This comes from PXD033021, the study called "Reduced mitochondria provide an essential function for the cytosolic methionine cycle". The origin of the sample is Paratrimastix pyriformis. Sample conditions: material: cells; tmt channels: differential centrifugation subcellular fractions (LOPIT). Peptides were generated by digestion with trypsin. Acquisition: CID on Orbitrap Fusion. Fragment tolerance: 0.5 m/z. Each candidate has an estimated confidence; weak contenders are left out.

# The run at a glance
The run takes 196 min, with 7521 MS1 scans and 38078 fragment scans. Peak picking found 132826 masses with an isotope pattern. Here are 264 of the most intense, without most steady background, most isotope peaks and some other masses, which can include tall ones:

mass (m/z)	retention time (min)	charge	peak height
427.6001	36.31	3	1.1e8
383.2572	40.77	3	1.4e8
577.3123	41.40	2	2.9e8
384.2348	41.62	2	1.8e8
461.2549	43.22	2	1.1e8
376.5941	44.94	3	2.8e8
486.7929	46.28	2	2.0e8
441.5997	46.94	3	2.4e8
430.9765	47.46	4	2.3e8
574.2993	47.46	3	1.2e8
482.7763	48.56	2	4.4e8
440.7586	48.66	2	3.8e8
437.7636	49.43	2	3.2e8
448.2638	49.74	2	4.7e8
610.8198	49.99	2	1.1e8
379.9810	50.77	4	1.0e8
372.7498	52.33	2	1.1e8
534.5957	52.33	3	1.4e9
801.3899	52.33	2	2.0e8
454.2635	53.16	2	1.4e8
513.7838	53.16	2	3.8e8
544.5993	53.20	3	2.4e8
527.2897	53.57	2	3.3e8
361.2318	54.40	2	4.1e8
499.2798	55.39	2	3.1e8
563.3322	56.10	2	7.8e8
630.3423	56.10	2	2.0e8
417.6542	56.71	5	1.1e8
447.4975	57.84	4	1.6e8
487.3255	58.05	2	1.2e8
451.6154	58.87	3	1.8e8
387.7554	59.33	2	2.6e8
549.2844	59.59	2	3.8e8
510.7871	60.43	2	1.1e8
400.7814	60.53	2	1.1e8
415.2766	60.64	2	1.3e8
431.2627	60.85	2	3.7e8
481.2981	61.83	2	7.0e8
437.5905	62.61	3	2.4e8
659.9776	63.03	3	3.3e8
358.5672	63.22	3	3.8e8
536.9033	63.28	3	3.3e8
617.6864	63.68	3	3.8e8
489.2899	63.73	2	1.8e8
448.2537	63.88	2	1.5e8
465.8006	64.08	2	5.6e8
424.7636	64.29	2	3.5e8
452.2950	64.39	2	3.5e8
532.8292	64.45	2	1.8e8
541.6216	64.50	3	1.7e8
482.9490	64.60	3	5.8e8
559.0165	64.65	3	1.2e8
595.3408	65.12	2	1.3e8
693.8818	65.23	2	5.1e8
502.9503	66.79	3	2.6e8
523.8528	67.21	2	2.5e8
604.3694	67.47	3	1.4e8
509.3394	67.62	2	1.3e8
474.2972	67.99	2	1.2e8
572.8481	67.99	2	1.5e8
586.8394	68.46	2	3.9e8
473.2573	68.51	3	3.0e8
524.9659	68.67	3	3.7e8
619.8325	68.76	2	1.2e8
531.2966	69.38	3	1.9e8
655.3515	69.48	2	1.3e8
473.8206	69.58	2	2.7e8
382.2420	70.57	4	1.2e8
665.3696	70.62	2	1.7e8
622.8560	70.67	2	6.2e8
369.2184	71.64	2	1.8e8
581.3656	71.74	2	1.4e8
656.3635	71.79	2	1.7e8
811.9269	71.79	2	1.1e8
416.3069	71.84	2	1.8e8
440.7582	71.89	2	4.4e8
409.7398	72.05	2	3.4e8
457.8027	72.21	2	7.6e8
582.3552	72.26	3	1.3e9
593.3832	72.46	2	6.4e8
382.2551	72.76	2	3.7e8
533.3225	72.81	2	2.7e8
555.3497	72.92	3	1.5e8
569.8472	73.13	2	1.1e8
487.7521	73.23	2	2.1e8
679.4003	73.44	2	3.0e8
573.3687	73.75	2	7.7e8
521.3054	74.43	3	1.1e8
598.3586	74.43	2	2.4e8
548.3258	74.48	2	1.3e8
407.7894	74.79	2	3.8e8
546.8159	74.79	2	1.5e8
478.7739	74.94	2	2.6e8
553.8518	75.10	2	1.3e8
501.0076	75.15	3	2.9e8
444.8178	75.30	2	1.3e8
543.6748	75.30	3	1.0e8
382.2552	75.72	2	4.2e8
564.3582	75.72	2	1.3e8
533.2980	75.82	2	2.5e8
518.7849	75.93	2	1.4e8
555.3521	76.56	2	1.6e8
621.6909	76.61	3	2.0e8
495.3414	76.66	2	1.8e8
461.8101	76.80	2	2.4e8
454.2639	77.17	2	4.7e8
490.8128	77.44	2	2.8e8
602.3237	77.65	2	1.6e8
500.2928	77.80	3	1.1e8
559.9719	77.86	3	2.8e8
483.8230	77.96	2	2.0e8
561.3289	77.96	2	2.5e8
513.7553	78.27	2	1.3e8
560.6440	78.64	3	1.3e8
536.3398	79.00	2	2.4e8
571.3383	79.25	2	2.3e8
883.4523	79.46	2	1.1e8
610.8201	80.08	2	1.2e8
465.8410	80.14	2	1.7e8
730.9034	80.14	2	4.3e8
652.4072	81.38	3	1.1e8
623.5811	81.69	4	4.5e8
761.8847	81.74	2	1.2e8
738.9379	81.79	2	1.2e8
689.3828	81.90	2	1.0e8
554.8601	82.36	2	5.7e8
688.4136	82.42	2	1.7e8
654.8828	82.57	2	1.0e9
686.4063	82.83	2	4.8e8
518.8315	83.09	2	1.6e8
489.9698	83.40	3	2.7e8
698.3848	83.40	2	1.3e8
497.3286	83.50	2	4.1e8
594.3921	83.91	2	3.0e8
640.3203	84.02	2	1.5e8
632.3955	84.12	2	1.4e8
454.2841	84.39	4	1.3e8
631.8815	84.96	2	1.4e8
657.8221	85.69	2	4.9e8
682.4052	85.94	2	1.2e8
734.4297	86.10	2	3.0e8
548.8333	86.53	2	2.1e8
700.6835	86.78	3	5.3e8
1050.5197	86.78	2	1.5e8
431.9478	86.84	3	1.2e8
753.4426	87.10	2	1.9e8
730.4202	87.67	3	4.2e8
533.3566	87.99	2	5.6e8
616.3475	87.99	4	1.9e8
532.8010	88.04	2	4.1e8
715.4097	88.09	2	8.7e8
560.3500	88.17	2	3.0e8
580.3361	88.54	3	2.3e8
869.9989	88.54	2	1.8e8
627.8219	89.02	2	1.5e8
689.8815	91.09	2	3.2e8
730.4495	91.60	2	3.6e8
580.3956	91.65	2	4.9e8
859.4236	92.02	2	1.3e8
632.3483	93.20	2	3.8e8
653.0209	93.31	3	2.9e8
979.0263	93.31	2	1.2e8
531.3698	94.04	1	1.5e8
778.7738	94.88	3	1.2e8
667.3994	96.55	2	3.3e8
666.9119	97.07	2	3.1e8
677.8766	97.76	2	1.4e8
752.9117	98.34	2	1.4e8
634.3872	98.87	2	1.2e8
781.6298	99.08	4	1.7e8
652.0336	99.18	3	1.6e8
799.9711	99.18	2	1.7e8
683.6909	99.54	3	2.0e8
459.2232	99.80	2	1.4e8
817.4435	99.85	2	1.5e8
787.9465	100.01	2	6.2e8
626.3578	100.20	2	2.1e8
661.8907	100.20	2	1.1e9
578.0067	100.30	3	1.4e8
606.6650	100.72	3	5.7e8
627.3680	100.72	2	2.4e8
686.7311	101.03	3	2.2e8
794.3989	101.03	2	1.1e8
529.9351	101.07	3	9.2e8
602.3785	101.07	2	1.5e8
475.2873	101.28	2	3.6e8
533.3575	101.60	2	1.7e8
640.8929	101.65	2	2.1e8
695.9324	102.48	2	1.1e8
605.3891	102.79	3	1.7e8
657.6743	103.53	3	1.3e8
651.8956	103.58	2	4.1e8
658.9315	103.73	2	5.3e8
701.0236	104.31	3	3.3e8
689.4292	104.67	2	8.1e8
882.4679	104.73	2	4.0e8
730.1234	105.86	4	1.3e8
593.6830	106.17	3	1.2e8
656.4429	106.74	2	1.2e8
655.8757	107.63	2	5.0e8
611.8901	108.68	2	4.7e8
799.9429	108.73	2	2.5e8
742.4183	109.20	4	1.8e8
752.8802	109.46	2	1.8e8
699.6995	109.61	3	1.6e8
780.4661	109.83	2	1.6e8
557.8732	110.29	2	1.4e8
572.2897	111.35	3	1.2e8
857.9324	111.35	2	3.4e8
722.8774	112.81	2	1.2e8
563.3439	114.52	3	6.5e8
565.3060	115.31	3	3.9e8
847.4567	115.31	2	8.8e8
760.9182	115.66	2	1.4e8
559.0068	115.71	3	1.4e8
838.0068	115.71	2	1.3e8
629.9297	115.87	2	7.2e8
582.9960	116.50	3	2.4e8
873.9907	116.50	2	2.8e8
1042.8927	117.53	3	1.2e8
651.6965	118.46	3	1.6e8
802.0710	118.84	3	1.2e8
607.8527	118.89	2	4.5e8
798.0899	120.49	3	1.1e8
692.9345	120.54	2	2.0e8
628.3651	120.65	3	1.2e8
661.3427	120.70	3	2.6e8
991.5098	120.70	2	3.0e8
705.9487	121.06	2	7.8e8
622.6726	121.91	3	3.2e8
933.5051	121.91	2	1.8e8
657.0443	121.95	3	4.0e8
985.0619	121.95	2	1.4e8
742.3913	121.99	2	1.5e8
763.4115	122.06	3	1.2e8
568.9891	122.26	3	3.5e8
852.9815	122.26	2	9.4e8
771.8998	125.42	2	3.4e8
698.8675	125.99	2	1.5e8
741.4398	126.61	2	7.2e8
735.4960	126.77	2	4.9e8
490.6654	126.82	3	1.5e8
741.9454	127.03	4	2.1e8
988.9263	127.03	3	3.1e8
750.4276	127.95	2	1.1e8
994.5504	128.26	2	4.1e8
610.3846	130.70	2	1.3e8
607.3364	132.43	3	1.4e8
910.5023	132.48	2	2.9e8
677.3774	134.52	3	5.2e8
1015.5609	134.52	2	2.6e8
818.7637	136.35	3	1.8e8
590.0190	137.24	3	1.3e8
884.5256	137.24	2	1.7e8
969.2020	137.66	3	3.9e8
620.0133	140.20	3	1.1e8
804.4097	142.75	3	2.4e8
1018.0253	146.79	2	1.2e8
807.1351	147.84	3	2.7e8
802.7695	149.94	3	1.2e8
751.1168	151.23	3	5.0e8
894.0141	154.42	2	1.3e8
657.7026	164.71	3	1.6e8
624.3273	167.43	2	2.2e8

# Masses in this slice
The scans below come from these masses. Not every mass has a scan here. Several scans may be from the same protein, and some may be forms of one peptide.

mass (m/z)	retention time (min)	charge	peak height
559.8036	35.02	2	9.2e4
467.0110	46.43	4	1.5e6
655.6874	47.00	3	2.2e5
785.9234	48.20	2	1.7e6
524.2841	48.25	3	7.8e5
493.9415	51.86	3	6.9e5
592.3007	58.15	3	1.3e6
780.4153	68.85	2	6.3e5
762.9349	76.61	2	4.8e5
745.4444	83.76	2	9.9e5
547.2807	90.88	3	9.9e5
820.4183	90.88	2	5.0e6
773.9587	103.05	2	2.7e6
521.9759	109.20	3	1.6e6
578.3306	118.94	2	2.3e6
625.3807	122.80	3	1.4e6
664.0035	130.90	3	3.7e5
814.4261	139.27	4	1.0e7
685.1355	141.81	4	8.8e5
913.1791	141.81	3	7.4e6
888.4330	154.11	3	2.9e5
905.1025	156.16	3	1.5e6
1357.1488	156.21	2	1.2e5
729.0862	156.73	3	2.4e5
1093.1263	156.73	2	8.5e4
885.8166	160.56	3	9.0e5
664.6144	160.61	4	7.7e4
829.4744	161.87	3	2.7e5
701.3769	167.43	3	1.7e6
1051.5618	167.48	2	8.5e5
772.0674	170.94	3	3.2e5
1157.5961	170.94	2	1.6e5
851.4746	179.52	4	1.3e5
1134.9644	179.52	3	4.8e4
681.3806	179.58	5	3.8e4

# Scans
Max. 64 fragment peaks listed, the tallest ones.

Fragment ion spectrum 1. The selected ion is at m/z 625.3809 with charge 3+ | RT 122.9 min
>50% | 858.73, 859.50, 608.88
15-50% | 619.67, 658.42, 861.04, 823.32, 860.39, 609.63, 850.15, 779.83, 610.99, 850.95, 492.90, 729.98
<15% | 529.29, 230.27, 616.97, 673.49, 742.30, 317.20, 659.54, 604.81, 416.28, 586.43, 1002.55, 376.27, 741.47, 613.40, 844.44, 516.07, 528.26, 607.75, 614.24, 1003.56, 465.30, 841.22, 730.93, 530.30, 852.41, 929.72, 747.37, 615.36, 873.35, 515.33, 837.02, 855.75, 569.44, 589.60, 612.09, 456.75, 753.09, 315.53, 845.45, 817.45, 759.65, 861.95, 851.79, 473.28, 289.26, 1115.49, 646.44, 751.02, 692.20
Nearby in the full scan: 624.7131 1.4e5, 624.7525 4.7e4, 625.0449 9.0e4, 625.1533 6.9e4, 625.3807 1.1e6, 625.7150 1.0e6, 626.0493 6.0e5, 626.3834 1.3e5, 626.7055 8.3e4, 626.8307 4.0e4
Best hit: (+229.16)-SVLEWTGLLNK(+229.16)R [99%]
Peak assignments: 608.88 y8^2; 619.67 parent-H2O^3; 658.42 b4; 779.83 y11^2; 492.90 b7-H2O^2; 729.98 y10^2; 529.29 b3; 673.49 y9^2; 317.20 b1; 659.54 b4 iso1; 416.28 b2; 1002.55 b7; 741.47 y4-H2O; 844.44 b5; 516.07 y7^2; 1003.56 b7 iso1; 465.30 y6^2; 530.30 b3 iso1; 929.72 y6; 515.33 y2-NH3; 845.45 b5 iso1; 759.65 y4; 473.28 b6^2; 289.26 a1; 1115.49 b8; 646.44 y3

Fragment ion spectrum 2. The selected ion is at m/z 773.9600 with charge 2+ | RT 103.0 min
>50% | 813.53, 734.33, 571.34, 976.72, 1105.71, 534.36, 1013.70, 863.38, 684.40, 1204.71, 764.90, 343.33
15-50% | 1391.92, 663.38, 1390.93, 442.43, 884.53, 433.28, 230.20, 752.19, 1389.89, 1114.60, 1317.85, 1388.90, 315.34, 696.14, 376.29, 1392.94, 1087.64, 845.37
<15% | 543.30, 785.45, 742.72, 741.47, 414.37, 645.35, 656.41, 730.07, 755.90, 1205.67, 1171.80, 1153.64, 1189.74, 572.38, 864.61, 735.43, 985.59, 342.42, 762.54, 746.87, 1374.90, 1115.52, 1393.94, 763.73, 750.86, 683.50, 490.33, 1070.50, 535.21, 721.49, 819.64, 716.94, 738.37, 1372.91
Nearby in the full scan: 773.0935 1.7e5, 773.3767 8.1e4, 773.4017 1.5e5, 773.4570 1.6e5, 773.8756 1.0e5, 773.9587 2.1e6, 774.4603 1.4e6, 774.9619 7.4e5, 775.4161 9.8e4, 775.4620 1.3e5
Best hit: not identified

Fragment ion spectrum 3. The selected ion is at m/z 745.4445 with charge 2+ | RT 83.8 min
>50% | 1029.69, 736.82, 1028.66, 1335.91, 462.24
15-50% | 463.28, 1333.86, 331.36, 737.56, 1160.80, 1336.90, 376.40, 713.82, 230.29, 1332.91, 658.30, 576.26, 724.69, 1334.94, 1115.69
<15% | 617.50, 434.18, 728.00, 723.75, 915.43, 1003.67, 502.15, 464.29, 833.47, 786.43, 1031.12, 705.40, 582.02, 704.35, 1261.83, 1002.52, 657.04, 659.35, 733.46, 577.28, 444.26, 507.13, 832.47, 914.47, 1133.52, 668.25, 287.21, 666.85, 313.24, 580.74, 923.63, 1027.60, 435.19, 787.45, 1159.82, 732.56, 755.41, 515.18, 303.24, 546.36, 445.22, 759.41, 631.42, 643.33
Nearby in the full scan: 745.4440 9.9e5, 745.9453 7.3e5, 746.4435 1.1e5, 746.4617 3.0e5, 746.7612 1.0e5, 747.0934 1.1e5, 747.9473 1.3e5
Best hit: no reliable match

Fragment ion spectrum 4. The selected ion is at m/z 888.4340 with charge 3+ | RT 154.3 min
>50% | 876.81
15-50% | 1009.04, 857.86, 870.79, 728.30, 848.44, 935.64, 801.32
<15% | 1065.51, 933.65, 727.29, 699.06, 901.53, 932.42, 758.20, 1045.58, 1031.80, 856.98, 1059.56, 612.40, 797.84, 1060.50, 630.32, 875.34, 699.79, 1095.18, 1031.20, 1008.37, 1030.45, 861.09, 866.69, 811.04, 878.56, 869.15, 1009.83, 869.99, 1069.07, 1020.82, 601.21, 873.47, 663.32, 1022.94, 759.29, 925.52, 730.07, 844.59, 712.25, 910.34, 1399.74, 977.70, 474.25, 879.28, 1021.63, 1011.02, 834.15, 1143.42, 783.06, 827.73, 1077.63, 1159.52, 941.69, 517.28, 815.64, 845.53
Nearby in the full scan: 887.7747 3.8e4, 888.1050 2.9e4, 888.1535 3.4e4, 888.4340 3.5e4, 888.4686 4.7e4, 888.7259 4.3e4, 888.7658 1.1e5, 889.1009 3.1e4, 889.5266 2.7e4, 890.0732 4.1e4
Best hit: unassigned

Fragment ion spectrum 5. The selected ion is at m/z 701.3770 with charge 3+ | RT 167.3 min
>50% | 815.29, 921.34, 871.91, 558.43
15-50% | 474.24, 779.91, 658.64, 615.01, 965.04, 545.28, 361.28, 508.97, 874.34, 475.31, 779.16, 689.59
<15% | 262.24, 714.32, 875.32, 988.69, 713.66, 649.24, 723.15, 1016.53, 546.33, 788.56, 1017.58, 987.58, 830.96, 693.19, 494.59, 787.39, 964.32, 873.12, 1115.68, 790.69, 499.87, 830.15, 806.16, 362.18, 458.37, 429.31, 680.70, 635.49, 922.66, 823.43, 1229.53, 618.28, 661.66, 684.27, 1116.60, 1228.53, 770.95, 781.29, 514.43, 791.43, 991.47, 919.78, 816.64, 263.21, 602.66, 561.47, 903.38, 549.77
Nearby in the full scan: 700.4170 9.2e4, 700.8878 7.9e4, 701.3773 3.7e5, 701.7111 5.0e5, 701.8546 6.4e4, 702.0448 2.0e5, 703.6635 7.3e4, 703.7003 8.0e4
Best hit: (+229.16)-LDC(+57.02)PDWVLSEIAIVSR [99%]
Peak assignments: 815.29 b12^2; 921.34 b14^2; 871.91 b13^2; 558.43 b7^2; 474.24 y4; 658.64 b9^2 or y6; 615.01 b8^2; 545.28 y5; 361.28 y3; 508.97 b6^2; 874.34 y8; 475.31 y4 iso1; 262.24 y2; 714.32 b10-H2O^2 or b10-NH3^2; 875.32 y8 iso1; 649.24 b9-H2O^2; 723.15 b10^2; 1016.53 b6; 546.33 y5 iso1; 987.58 y9; 494.59 y9^2; 787.39 y7; 1115.68 b7; 362.18 y3 iso1; 458.37 b2; 618.28 b3; 1116.60 b7 iso1; 1228.53 b8

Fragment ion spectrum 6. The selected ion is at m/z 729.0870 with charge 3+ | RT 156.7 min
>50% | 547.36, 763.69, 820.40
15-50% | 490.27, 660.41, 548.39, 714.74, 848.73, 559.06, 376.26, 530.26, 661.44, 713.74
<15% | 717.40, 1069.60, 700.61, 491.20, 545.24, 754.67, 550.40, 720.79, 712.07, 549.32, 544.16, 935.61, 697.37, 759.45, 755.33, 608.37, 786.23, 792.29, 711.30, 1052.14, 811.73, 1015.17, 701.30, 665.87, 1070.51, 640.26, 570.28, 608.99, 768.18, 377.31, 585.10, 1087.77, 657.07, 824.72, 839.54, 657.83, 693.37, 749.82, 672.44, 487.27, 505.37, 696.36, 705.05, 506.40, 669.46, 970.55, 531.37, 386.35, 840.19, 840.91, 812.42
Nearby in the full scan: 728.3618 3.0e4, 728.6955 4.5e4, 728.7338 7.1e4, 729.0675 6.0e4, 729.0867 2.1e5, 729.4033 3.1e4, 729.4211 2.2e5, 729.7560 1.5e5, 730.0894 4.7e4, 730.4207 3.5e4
Best hit: LLNDESIANVPFLVLGNK(+229.16) [99%]
Peak assignments: 547.36 y3; 763.69 b14^2; 820.40 b15^2; 490.27 y2; 660.41 y4; 548.39 y3 iso1; 848.73 b16^2; 559.06 y8^2; 376.26 y1; 530.26 y3-NH3; 713.74 b13^2; 1069.60 b10; 491.20 y2 iso1; 754.67 b14-H2O^2; 759.45 y5; 608.37 y9^2; 1070.51 b10 iso1; 377.31 y1 iso1; 672.44 b6; 970.55 b9; 531.37 y3-NH3 iso1

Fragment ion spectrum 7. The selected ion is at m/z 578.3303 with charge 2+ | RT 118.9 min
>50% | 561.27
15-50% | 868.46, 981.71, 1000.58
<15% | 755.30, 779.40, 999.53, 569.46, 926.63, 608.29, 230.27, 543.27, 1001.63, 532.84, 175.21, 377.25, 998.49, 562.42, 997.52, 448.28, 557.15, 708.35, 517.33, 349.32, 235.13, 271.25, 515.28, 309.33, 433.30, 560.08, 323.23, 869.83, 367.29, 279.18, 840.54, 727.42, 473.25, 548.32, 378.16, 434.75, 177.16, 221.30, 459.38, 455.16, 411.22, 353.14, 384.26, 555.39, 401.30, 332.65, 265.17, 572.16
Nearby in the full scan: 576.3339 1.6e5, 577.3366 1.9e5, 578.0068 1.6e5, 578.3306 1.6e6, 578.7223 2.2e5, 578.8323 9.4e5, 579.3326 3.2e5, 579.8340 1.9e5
Best hit: (+229.16)-FAC(+57.02)FLIR [99%]
Peak assignments: 868.46 b5; 981.71 b6; 755.30 b4; 779.40 y6; 569.46 parent-H2O^2; 608.29 b3; 175.21 y1; 377.25 b1; 448.28 b2; 708.35 y5; 349.32 a1; 271.25 y2-NH3; 378.16 b1 iso1; 401.30 y3

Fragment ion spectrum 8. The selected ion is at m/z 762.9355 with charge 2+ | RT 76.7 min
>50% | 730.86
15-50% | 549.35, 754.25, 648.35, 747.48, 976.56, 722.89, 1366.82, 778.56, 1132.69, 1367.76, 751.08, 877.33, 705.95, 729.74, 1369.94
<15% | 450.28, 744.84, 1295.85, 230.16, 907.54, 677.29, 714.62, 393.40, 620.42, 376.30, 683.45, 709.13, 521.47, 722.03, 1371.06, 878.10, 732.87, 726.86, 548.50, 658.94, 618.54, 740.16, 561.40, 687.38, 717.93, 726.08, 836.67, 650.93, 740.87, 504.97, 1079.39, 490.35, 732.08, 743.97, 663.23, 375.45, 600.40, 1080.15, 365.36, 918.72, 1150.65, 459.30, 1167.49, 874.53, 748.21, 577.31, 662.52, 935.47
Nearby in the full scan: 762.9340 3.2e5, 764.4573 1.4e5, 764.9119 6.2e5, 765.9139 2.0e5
Best hit: (+229.16)-YGVVVC(+57.02)QNK(+229.16) [99%]
Peak assignments: 549.35 b3; 754.25 parent-H2O^2; 648.35 b4; 747.48 b5; 976.56 y6; 778.56 y4; 1132.69 y8; 450.28 b2; 907.54 b6; 393.40 b1; 620.42 a4; 376.30 y1; 521.47 a3; 618.54 y3; 490.35 y2; 600.40 y3-H2O; 365.36 a1

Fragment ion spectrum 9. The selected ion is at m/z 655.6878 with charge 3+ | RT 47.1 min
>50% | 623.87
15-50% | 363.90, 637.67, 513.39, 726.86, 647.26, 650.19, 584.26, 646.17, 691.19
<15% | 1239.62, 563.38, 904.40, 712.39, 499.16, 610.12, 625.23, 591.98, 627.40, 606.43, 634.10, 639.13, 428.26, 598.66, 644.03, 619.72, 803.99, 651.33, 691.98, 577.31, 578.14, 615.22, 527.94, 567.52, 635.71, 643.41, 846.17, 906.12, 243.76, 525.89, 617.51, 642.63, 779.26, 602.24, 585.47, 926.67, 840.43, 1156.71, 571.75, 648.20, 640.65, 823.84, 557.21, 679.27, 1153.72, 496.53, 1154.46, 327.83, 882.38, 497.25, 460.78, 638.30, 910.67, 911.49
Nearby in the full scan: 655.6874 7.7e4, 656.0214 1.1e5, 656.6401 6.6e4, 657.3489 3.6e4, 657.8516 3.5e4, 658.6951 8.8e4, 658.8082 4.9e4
Best hit: (+229.16)-RQPDEAAGAQQAPGAIR [99%]
Peak assignments: 363.90 b4^2; 513.39 y5; 726.86 b12^2 or y15^2; 584.26 y6; 691.19 b11^2; 1239.62 y13; 563.38 b9^2; 712.39 y7; 499.16 b7^2; 627.40 b10^2; 428.26 b5^2; 803.99 b14^2; 527.94 b8^2; 926.67 b6; 840.43 y8; 497.25 b2-NH3

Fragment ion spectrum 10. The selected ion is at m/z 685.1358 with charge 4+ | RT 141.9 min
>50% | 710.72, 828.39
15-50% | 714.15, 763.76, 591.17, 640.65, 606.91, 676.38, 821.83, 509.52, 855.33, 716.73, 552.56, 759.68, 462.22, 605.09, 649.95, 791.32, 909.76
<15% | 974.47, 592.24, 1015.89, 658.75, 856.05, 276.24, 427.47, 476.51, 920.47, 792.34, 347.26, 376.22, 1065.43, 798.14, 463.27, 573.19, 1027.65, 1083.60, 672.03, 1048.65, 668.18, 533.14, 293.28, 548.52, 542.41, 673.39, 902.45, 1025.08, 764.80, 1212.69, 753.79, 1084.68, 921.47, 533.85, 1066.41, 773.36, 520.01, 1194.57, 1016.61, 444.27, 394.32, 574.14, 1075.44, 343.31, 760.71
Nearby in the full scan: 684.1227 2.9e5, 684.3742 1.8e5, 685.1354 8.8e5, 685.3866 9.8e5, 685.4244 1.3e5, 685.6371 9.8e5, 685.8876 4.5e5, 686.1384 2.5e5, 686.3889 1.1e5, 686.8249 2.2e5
Best hit: (+229.16)-LK(+229.16)PGALGIAFVEYETVEDATR [99%]
Peak assignments: 828.39 b12^2; 714.15 b10^2; 763.76 b11^2; 591.17 y5; 640.65 b9^2; 606.91 y10^2; 821.83 y14^2; 462.22 y4; 605.09 b8^2; 791.32 y7; 909.76 b13^2; 974.47 b14^2; 592.24 y5 iso1; 276.24 y2; 920.47 y8; 792.34 y7 iso1; 347.26 y3; 573.19 y5-H2O; 1083.60 y9; 548.52 b7^2; 542.41 y9^2; 902.45 y8-H2O; 1212.69 y10; 1084.68 y9 iso1; 921.47 y8 iso1; 773.36 y7-H2O; 520.01 b6^2; 444.27 y4-H2O; 574.14 y5-H2O iso1; 343.31 b1

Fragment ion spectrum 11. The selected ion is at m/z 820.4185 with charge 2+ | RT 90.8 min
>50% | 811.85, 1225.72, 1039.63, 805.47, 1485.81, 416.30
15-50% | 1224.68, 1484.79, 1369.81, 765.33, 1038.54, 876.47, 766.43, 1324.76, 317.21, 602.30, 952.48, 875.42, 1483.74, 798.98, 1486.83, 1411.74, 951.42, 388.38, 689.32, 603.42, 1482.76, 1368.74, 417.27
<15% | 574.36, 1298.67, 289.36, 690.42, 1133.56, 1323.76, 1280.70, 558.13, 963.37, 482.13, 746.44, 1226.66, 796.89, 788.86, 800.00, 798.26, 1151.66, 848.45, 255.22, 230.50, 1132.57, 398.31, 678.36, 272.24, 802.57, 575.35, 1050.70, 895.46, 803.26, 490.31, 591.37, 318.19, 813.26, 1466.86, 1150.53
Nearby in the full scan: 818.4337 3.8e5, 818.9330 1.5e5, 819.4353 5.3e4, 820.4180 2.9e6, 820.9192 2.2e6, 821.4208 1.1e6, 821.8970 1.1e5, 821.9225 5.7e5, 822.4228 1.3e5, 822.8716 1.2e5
Best hit: (+229.16)-SVWSGESSTFAPR [99%]
Peak assignments: 811.85 parent-H2O^2; 416.30 b2; 1224.68 y11; 765.33 y7; 1038.54 y10; 317.21 b1; 602.30 b3; 875.42 b6; 951.42 y9; 388.38 a2; 689.32 b4; 603.42 b3 iso1; 1368.74 b11; 417.27 b2 iso1; 574.36 a3; 1323.76 y12; 746.44 b5; 1132.57 b9-H2O; 398.31 b2-H2O; 678.36 y6; 272.24 y2; 490.31 y4; 591.37 y5; 1150.53 b9

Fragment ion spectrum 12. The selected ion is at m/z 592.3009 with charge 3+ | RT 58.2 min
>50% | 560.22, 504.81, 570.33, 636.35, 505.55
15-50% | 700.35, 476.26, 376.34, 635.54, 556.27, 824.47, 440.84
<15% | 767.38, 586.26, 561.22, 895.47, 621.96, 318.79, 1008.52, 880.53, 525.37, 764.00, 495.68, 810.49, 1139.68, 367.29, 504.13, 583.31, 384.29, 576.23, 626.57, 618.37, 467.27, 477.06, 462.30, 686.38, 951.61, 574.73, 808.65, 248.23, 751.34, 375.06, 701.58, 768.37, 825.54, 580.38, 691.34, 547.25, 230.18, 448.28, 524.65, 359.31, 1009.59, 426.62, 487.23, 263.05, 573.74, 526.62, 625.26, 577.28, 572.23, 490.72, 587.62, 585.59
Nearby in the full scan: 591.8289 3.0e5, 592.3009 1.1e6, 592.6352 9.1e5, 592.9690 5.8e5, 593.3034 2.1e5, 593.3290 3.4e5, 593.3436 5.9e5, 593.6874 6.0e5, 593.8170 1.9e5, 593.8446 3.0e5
Best hit: (+229.16)-HTGPEEAGMMEK(+229.16) [99%]
Peak assignments: 504.81 b8^2; 570.33 b9^2; 636.35 y3; 505.55 y2; 700.35 b11^2; 476.26 b7^2; 376.34 y1; 635.54 b10^2; 824.47 y5; 440.84 b6^2; 767.38 y4; 895.47 y6; 318.79 y3^2; 1008.52 b8; 880.53 b6; 525.37 b3; 1139.68 b9; 367.29 b1; 384.29 y4^2; 618.37 y3-H2O; 467.27 b7-H2O^2; 951.61 b7; 751.34 b5; 768.37 y4 iso1; 825.54 y5 iso1; 1009.59 b8 iso1

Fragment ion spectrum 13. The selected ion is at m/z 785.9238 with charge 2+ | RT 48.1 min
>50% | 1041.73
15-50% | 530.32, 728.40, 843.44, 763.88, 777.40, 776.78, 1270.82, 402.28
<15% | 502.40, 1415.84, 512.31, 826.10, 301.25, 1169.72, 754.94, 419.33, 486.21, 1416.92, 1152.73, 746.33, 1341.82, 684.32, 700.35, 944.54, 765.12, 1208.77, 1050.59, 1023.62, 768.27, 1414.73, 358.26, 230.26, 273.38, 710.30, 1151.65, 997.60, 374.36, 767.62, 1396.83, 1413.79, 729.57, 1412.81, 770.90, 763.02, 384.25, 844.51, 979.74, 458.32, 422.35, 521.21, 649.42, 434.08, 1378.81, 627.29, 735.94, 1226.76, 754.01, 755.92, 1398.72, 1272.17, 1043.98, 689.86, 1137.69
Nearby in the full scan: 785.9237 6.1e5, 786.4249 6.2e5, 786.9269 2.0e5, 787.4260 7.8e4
Best hit: (+229.16)-ATQPTPPGASATSR [99%]
Peak assignments: 1041.73 y11; 530.32 b3; 728.40 b5; 843.44 y9; 776.78 parent-H2O^2; 1270.82 y13; 402.28 b2; 502.40 a3; 512.31 b3-H2O; 301.25 b1; 1169.72 y12; 746.33 y8; 944.54 y10; 1208.77 b11; 1050.59 b9; 1023.62 y11-H2O; 273.38 a1; 710.30 b5-H2O; 1151.65 y12-H2O; 374.36 a2; 1396.83 b13; 729.57 b5 iso1; 384.25 b2-H2O; 844.51 y9 iso1; 422.35 y9^2; 521.21 y5; 1378.81 b13-H2O; 1137.69 b10

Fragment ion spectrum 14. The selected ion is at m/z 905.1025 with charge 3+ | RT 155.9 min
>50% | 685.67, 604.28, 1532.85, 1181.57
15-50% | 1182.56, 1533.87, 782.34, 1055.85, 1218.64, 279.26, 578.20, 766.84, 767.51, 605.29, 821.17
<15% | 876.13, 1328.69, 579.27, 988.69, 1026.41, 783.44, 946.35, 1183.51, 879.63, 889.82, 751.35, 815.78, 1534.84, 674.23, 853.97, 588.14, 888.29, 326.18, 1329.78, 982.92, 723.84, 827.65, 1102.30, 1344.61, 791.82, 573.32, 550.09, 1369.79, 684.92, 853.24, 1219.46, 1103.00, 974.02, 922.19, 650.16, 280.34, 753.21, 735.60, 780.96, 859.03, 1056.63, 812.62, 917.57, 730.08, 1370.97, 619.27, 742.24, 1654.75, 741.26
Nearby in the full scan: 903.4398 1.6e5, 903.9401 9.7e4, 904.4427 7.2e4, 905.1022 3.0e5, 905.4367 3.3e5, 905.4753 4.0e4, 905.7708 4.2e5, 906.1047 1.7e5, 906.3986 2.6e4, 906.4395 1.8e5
Best hit: (+229.16)-YPEYPPPPQAYPPYGYPPMPY [90%]
Peak assignments: 685.67 b10^2; 604.28 y5; 1532.85 b11; 1181.57 y10; 1182.56 y10 iso1; 1533.87 b11 iso1; 782.34 b4; 1055.85 b16^2; 279.26 y2; 766.84 b11^2; 767.51 y6; 605.29 y5 iso1; 783.44 b4 iso1; 879.63 b5; 815.78 b12^2; 1344.61 y11; 1369.79 b10; 974.02 b15^2; 1370.97 b10 iso1; 619.27 b3

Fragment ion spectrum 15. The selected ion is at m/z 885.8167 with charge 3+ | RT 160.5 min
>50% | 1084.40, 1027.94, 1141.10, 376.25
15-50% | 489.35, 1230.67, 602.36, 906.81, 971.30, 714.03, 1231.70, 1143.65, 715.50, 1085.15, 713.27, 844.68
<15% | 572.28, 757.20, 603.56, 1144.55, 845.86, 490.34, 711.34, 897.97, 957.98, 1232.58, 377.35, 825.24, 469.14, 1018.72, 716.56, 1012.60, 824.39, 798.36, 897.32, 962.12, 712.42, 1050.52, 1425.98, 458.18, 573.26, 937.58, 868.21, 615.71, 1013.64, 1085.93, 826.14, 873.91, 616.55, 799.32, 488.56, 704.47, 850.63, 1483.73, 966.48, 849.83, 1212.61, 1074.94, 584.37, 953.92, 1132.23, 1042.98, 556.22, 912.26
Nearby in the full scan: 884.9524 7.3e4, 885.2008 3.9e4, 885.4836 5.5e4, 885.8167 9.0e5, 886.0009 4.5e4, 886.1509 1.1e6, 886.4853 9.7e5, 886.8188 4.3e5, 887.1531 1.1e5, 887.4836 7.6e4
Best hit: (+229.16)-VENPLDDMSPQDQLEIILK(+229.16) [99%]
Peak assignments: 1084.40 b17^2; 1027.94 b16^2; 376.25 y1; 489.35 y2; 1230.67 b9; 602.36 y3; 906.81 b14^2; 971.30 b15^2; 1231.70 b9 iso1; 1143.65 b8; 715.50 y4; 713.27 y10^2; 844.68 y5; 572.28 b3; 757.20 y11^2; 603.56 y3 iso1; 1144.55 b8 iso1; 845.86 y5 iso1; 490.34 y2 iso1; 957.98 y6; 377.35 y1 iso1; 1018.72 b16-H2O^2; 716.56 y4 iso1; 1012.60 b7; 962.12 b15-H2O^2; 1425.98 y10; 458.18 b2; 573.26 b3 iso1; 937.58 y14^2; 1013.64 b7 iso1; 849.83 b13^2; 1212.61 b9-H2O; 584.37 y3-H2O

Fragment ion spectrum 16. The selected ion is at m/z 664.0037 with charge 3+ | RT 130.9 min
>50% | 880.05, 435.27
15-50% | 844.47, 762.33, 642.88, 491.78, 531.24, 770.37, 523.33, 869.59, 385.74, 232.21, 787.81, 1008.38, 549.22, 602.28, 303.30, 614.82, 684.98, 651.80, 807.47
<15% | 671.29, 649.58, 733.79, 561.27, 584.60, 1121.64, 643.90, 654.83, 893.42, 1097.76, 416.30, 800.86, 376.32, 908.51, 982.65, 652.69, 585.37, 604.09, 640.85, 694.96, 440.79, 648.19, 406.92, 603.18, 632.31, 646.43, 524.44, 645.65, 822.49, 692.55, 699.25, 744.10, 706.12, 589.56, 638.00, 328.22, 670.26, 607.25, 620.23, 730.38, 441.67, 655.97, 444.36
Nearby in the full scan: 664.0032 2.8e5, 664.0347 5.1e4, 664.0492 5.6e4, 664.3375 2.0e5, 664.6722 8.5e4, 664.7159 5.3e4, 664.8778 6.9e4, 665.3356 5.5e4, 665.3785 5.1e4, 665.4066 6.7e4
Best hit: (+229.16)-TPDQVVLDMC(+57.02)ADLAGR [99%]
Peak assignments: 880.05 b14^2; 435.27 b6^2; 844.47 b13^2; 762.33 y7; 531.24 y5; 770.37 b5; 869.59 b6; 232.21 y2; 787.81 b12^2; 1008.38 y9; 549.22 b8^2; 602.28 y6; 614.82 b9^2; 671.29 b4; 561.27 y10^2; 893.42 y8; 416.30 y4; 908.51 b15^2; 982.65 b7; 694.96 b10^2; 603.18 y6 iso1; 730.38 b11^2

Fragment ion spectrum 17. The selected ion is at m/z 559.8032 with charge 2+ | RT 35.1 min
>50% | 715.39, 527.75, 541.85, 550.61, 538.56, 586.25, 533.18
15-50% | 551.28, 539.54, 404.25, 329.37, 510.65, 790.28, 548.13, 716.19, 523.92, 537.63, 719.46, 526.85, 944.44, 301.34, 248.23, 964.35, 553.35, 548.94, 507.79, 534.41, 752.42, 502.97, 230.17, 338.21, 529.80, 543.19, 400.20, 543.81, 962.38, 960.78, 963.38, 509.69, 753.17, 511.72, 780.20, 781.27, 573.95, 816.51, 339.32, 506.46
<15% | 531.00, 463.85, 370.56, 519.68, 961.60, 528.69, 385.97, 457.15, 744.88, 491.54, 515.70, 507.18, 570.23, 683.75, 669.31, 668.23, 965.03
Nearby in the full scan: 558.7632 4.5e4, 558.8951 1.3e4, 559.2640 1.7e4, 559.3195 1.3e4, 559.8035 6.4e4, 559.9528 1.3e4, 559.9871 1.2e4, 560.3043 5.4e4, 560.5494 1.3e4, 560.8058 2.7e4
Best hit: (+229.16)-VAGEETQR [99%]
Peak assignments: 715.39 b5; 550.61 parent-H2O^2; 586.25 b4; 533.18 y4; 404.25 y3; 329.37 b1; 790.28 y7; 719.46 y6; 944.44 b7; 301.34 a1; 400.20 b2; 816.51 b6; 457.15 b3

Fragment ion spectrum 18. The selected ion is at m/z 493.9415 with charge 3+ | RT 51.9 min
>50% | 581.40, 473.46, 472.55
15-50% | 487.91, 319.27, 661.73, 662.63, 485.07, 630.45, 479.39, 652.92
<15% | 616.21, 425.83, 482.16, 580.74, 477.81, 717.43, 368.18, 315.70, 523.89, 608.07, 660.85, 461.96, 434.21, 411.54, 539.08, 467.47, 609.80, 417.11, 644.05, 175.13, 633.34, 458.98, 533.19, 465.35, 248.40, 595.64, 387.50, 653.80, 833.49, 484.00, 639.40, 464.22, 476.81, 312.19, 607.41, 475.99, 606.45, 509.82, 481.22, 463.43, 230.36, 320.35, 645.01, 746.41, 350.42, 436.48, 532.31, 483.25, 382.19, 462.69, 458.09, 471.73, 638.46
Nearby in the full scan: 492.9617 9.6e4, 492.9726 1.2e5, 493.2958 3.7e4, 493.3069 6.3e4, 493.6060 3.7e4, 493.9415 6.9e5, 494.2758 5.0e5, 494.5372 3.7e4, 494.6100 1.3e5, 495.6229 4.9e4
Best hit: (+229.16)-RTYISPVDGSR [99%]
Peak assignments: 581.40 b8^2; 487.91 parent-H2O^3; 319.27 y3; 630.45 y6; 425.83 b5^2; 717.43 y7; 434.21 y4; 175.13 y1; 533.19 y5

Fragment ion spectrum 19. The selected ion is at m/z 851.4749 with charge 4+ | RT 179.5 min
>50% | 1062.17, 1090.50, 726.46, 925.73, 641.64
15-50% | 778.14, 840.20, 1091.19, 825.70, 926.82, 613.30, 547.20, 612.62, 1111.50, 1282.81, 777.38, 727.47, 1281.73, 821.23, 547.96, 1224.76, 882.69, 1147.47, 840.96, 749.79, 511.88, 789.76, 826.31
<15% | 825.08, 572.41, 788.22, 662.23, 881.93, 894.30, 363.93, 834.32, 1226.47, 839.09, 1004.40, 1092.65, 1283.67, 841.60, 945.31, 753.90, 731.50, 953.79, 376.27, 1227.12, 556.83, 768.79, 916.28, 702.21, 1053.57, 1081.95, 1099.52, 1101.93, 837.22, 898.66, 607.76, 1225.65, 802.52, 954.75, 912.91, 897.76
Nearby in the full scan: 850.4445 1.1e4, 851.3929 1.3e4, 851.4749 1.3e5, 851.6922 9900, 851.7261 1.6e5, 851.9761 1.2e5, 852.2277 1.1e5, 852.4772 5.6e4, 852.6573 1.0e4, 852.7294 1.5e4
Best hit: (+229.16)-AFLTSFGSALGPEAALSGVDVMVINPGPVK(+229.16) [90%]
Peak assignments: 1090.50 y20^2; 726.46 y5; 925.73 b17^2; 641.64 b11^2 or y10^2; 840.20 y6; 825.70 b15^2; 1111.50 b9; 1282.81 y10; 727.47 y5 iso1; 1281.73 b11; 821.23 y14^2; 1224.76 b10; 572.41 y3; 881.93 b16^2; 363.93 y5^2; 1283.67 y10 iso1; 731.50 b5-H2O; 376.27 y1; 1225.65 b10 iso1; 912.91 y16^2

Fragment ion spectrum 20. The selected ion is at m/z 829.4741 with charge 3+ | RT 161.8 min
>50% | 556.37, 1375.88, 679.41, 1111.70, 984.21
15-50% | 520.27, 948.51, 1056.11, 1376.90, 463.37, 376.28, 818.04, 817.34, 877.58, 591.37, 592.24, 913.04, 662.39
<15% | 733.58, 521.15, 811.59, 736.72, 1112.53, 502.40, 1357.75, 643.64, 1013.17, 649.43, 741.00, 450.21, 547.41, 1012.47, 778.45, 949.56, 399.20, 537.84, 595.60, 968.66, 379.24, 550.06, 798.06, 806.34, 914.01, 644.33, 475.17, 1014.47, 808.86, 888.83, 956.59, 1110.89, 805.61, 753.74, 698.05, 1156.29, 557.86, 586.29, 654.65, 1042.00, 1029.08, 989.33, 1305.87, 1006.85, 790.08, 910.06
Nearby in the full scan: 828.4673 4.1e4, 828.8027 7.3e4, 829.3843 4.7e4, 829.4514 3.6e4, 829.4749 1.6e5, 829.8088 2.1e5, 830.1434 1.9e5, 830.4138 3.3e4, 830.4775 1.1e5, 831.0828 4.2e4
Best hit: (+229.16)-VLWLFGEETAPPALAAAGSK(+229.16) [99%]
Peak assignments: 556.37 y10^2; 1375.88 b10; 679.41 b10-H2O^2; 1111.70 y10; 984.21 b17^2; 520.27 y3; 948.51 b16^2; 1056.11 b19^2; 1376.90 b10 iso1; 463.37 y2; 376.28 y1; 877.58 b14^2; 591.37 y4; 913.04 b15^2; 662.39 y5; 733.58 y6; 521.15 y3 iso1; 1112.53 y10 iso1; 502.40 y3-H2O; 1357.75 b10-H2O; 547.41 y10-H2O^2; 644.33 y5-H2O; 698.05 y13-H2O^2

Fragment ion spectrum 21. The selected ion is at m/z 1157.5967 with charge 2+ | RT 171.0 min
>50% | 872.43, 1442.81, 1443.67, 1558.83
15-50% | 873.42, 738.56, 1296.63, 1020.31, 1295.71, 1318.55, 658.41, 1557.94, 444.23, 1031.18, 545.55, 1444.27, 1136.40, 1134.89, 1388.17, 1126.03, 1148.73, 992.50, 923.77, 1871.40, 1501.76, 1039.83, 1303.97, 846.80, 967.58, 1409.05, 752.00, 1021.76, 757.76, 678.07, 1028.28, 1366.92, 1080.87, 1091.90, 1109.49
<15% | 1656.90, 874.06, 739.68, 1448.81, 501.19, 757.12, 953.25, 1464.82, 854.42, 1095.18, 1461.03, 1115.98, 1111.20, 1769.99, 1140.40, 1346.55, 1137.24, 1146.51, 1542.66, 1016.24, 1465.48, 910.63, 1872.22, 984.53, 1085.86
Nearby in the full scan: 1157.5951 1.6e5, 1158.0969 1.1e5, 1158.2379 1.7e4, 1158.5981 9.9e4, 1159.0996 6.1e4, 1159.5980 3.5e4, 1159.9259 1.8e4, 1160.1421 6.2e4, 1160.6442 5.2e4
Best hit: (+229.16)-VDTLVDFPLTMDLSAYER [99%]
Peak assignments: 872.43 b6; 1442.81 y12; 1443.67 y12 iso1; 1558.83 b12-H2O; 873.42 b6 iso1; 738.56 y6; 1295.71 y11; 658.41 b4; 1557.94 y13; 444.23 b2; 545.55 b3; 1148.73 parent-H2O^2; 967.58 y8-NH3; 757.76 b5; 1656.90 y14; 854.42 b6-H2O; 1769.99 y15; 984.53 y8

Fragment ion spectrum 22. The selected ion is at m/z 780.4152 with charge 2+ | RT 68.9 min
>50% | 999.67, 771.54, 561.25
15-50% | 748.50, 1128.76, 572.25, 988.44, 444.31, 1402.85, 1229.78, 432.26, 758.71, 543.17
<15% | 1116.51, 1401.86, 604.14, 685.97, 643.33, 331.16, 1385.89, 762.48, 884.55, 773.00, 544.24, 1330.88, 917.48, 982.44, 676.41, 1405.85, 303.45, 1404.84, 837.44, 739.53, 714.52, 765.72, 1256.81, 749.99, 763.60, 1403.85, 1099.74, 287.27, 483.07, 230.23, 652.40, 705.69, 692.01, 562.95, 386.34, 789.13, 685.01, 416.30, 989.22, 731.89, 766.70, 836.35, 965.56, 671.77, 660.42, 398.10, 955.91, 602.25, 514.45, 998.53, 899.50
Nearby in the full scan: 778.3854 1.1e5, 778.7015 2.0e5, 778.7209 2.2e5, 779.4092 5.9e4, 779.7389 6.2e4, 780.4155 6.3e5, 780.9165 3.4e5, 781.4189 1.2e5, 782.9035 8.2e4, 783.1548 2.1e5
Best hit: (+229.16)-TLQAQLDEQER [99%]
Peak assignments: 999.67 b7; 561.25 y4; 1128.76 b8; 572.25 b3; 988.44 y8; 444.31 b2; 1229.78 y10; 432.26 y3; 543.17 y4-H2O; 1116.51 y9; 643.33 b4; 331.16 b1; 1385.89 b10; 884.55 b6; 917.48 y7; 982.44 b7-NH3; 676.41 y5; 1256.81 b9; 287.27 y2-NH3; 416.30 a2; 899.50 y7-H2O

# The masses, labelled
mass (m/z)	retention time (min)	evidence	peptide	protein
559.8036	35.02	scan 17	(+229.16)-VAGEETQR	ubiquitinyl hydrolase 1 (A0ABQ8UNC9)
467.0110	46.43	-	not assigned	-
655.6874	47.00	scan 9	(+229.16)-RQPDEAAGAQQAPGAIR	Calpain-type cysteine protease (A0ABQ8UMA2)
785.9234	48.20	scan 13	(+229.16)-ATQPTPPGASATSR	COMM domain-containing protein (A0ABQ8URS3)
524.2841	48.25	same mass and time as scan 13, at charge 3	(+229.16)-ATQPTPPGASATSR	COMM domain-containing protein (A0ABQ8URS3)
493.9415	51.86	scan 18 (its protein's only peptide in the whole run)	(+229.16)-RTYISPVDGSR	GntP family permease (A0ABQ8U6Y8) (rests on one peptide)
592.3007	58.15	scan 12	(+229.16)-HTGPEEAGMMEK(+229.16)	Chaperone DnaJ-domain superfamily protein (A0ABQ8UNL9)
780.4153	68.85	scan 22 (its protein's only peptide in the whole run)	(+229.16)-TLQAQLDEQER	Flagellar associated protein (A0ABQ8UPS2) (rests on one peptide)
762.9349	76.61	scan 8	(+229.16)-YGVVVC(+57.02)QNK(+229.16)	Calpain-type cysteine protease (A0ABQ8UMA2)
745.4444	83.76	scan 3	not assigned	-
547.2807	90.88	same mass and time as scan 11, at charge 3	(+229.16)-SVWSGESSTFAPR	ubiquitinyl hydrolase 1 (A0ABQ8UNC9)
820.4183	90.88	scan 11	(+229.16)-SVWSGESSTFAPR	ubiquitinyl hydrolase 1 (A0ABQ8UNC9)
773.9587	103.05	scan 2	not assigned	-
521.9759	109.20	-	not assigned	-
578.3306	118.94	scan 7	(+229.16)-FAC(+57.02)FLIR	ubiquitinyl hydrolase 1 (A0ABQ8UNC9)
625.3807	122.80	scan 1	(+229.16)-SVLEWTGLLNK(+229.16)R	GTP-binding protein SAR1B (A0ABQ8ULI3)
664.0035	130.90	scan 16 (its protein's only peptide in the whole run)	(+229.16)-TPDQVVLDMC(+57.02)ADLAGR	Dynein heavy chain 6 (A0ABQ8URB6) (rests on one peptide)
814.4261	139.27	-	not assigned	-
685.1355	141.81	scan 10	(+229.16)-LK(+229.16)PGALGIAFVEYETVEDATR	RNA-binding protein with multiple splicing 2 (A0ABQ8UIN8)
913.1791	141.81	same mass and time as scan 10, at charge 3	(+229.16)-LK(+229.16)PGALGIAFVEYETVEDATR	RNA-binding protein with multiple splicing 2 (A0ABQ8UIN8)
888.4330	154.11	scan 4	not assigned	-
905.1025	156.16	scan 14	(+229.16)-YPEYPPPPQAYPPYGYPPMPY	RNA-binding protein with multiple splicing 2 (A0ABQ8UIN8)
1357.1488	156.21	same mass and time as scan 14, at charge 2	(+229.16)-YPEYPPPPQAYPPYGYPPMPY	RNA-binding protein with multiple splicing 2 (A0ABQ8UIN8)
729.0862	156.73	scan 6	LLNDESIANVPFLVLGNK(+229.16)	GTP-binding protein SAR1B (A0ABQ8ULI3)
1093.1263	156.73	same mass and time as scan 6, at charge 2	LLNDESIANVPFLVLGNK(+229.16)	GTP-binding protein SAR1B (A0ABQ8ULI3)
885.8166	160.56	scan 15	(+229.16)-VENPLDDMSPQDQLEIILK(+229.16)	Chaperone DnaJ-domain superfamily protein (A0ABQ8UNL9)
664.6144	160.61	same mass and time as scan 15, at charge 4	(+229.16)-VENPLDDMSPQDQLEIILK(+229.16)	Chaperone DnaJ-domain superfamily protein (A0ABQ8UNL9)
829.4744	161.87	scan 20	(+229.16)-VLWLFGEETAPPALAAAGSK(+229.16)	Calpain-type cysteine protease (A0ABQ8UMA2)
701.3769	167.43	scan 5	(+229.16)-LDC(+57.02)PDWVLSEIAIVSR	COMM domain-containing protein (A0ABQ8URS3)
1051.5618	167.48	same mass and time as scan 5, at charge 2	(+229.16)-LDC(+57.02)PDWVLSEIAIVSR	COMM domain-containing protein (A0ABQ8URS3)
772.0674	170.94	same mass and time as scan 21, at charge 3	(+229.16)-VDTLVDFPLTMDLSAYER	ubiquitinyl hydrolase 1 (A0ABQ8UNC9)
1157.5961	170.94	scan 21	(+229.16)-VDTLVDFPLTMDLSAYER	ubiquitinyl hydrolase 1 (A0ABQ8UNC9)
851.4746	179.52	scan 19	(+229.16)-AFLTSFGSALGPEAALSGVDVMVINPGPVK(+229.16)	Short-chain dehydrogenase (A0ABQ8UQR6)
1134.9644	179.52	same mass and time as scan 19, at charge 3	(+229.16)-AFLTSFGSALGPEAALSGVDVMVINPGPVK(+229.16)	Short-chain dehydrogenase (A0ABQ8UQR6)
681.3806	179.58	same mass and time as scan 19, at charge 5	(+229.16)-AFLTSFGSALGPEAALSGVDVMVINPGPVK(+229.16)	Short-chain dehydrogenase (A0ABQ8UQR6)

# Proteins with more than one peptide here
- Scans 1 and 6: 2 peptides of GTP-binding protein SAR1B (PAPYR_4898, A0ABQ8ULI3). These scans cover residues 9-20 and 136-153 of its 213 residues.
- Scans 5 and 13: 2 peptides of COMM domain-containing protein (PAPYR_2134, A0ABQ8URS3). These scans cover residues 9-24 and 167-180 of its 221 residues.
- Scans 7, 11, 17 and 21: 4 peptides of ubiquitinyl hydrolase 1 (PAPYR_5347, A0ABQ8UNC9). These scans cover residues 412-424, 540-546, 807-814 and 879-896 of its 1055 residues.
- Scans 8, 9 and 20: 3 peptides of Calpain-type cysteine protease (PAPYR_4919, A0ABQ8UMA2). These scans cover residues 487-523 and 1941-1949 of its 2019 residues.
- Scans 10 and 14: 2 peptides of RNA-binding protein with multiple splicing 2 (PAPYR_6938, A0ABQ8UIN8). These scans cover residues 133-153 and 218-238 of its 277 residues.
- Scans 12 and 15: 2 peptides of Chaperone DnaJ-domain superfamily protein (PAPYR_4884, A0ABQ8UNL9). These scans cover residues 71-89 and 220-231 of its 350 residues.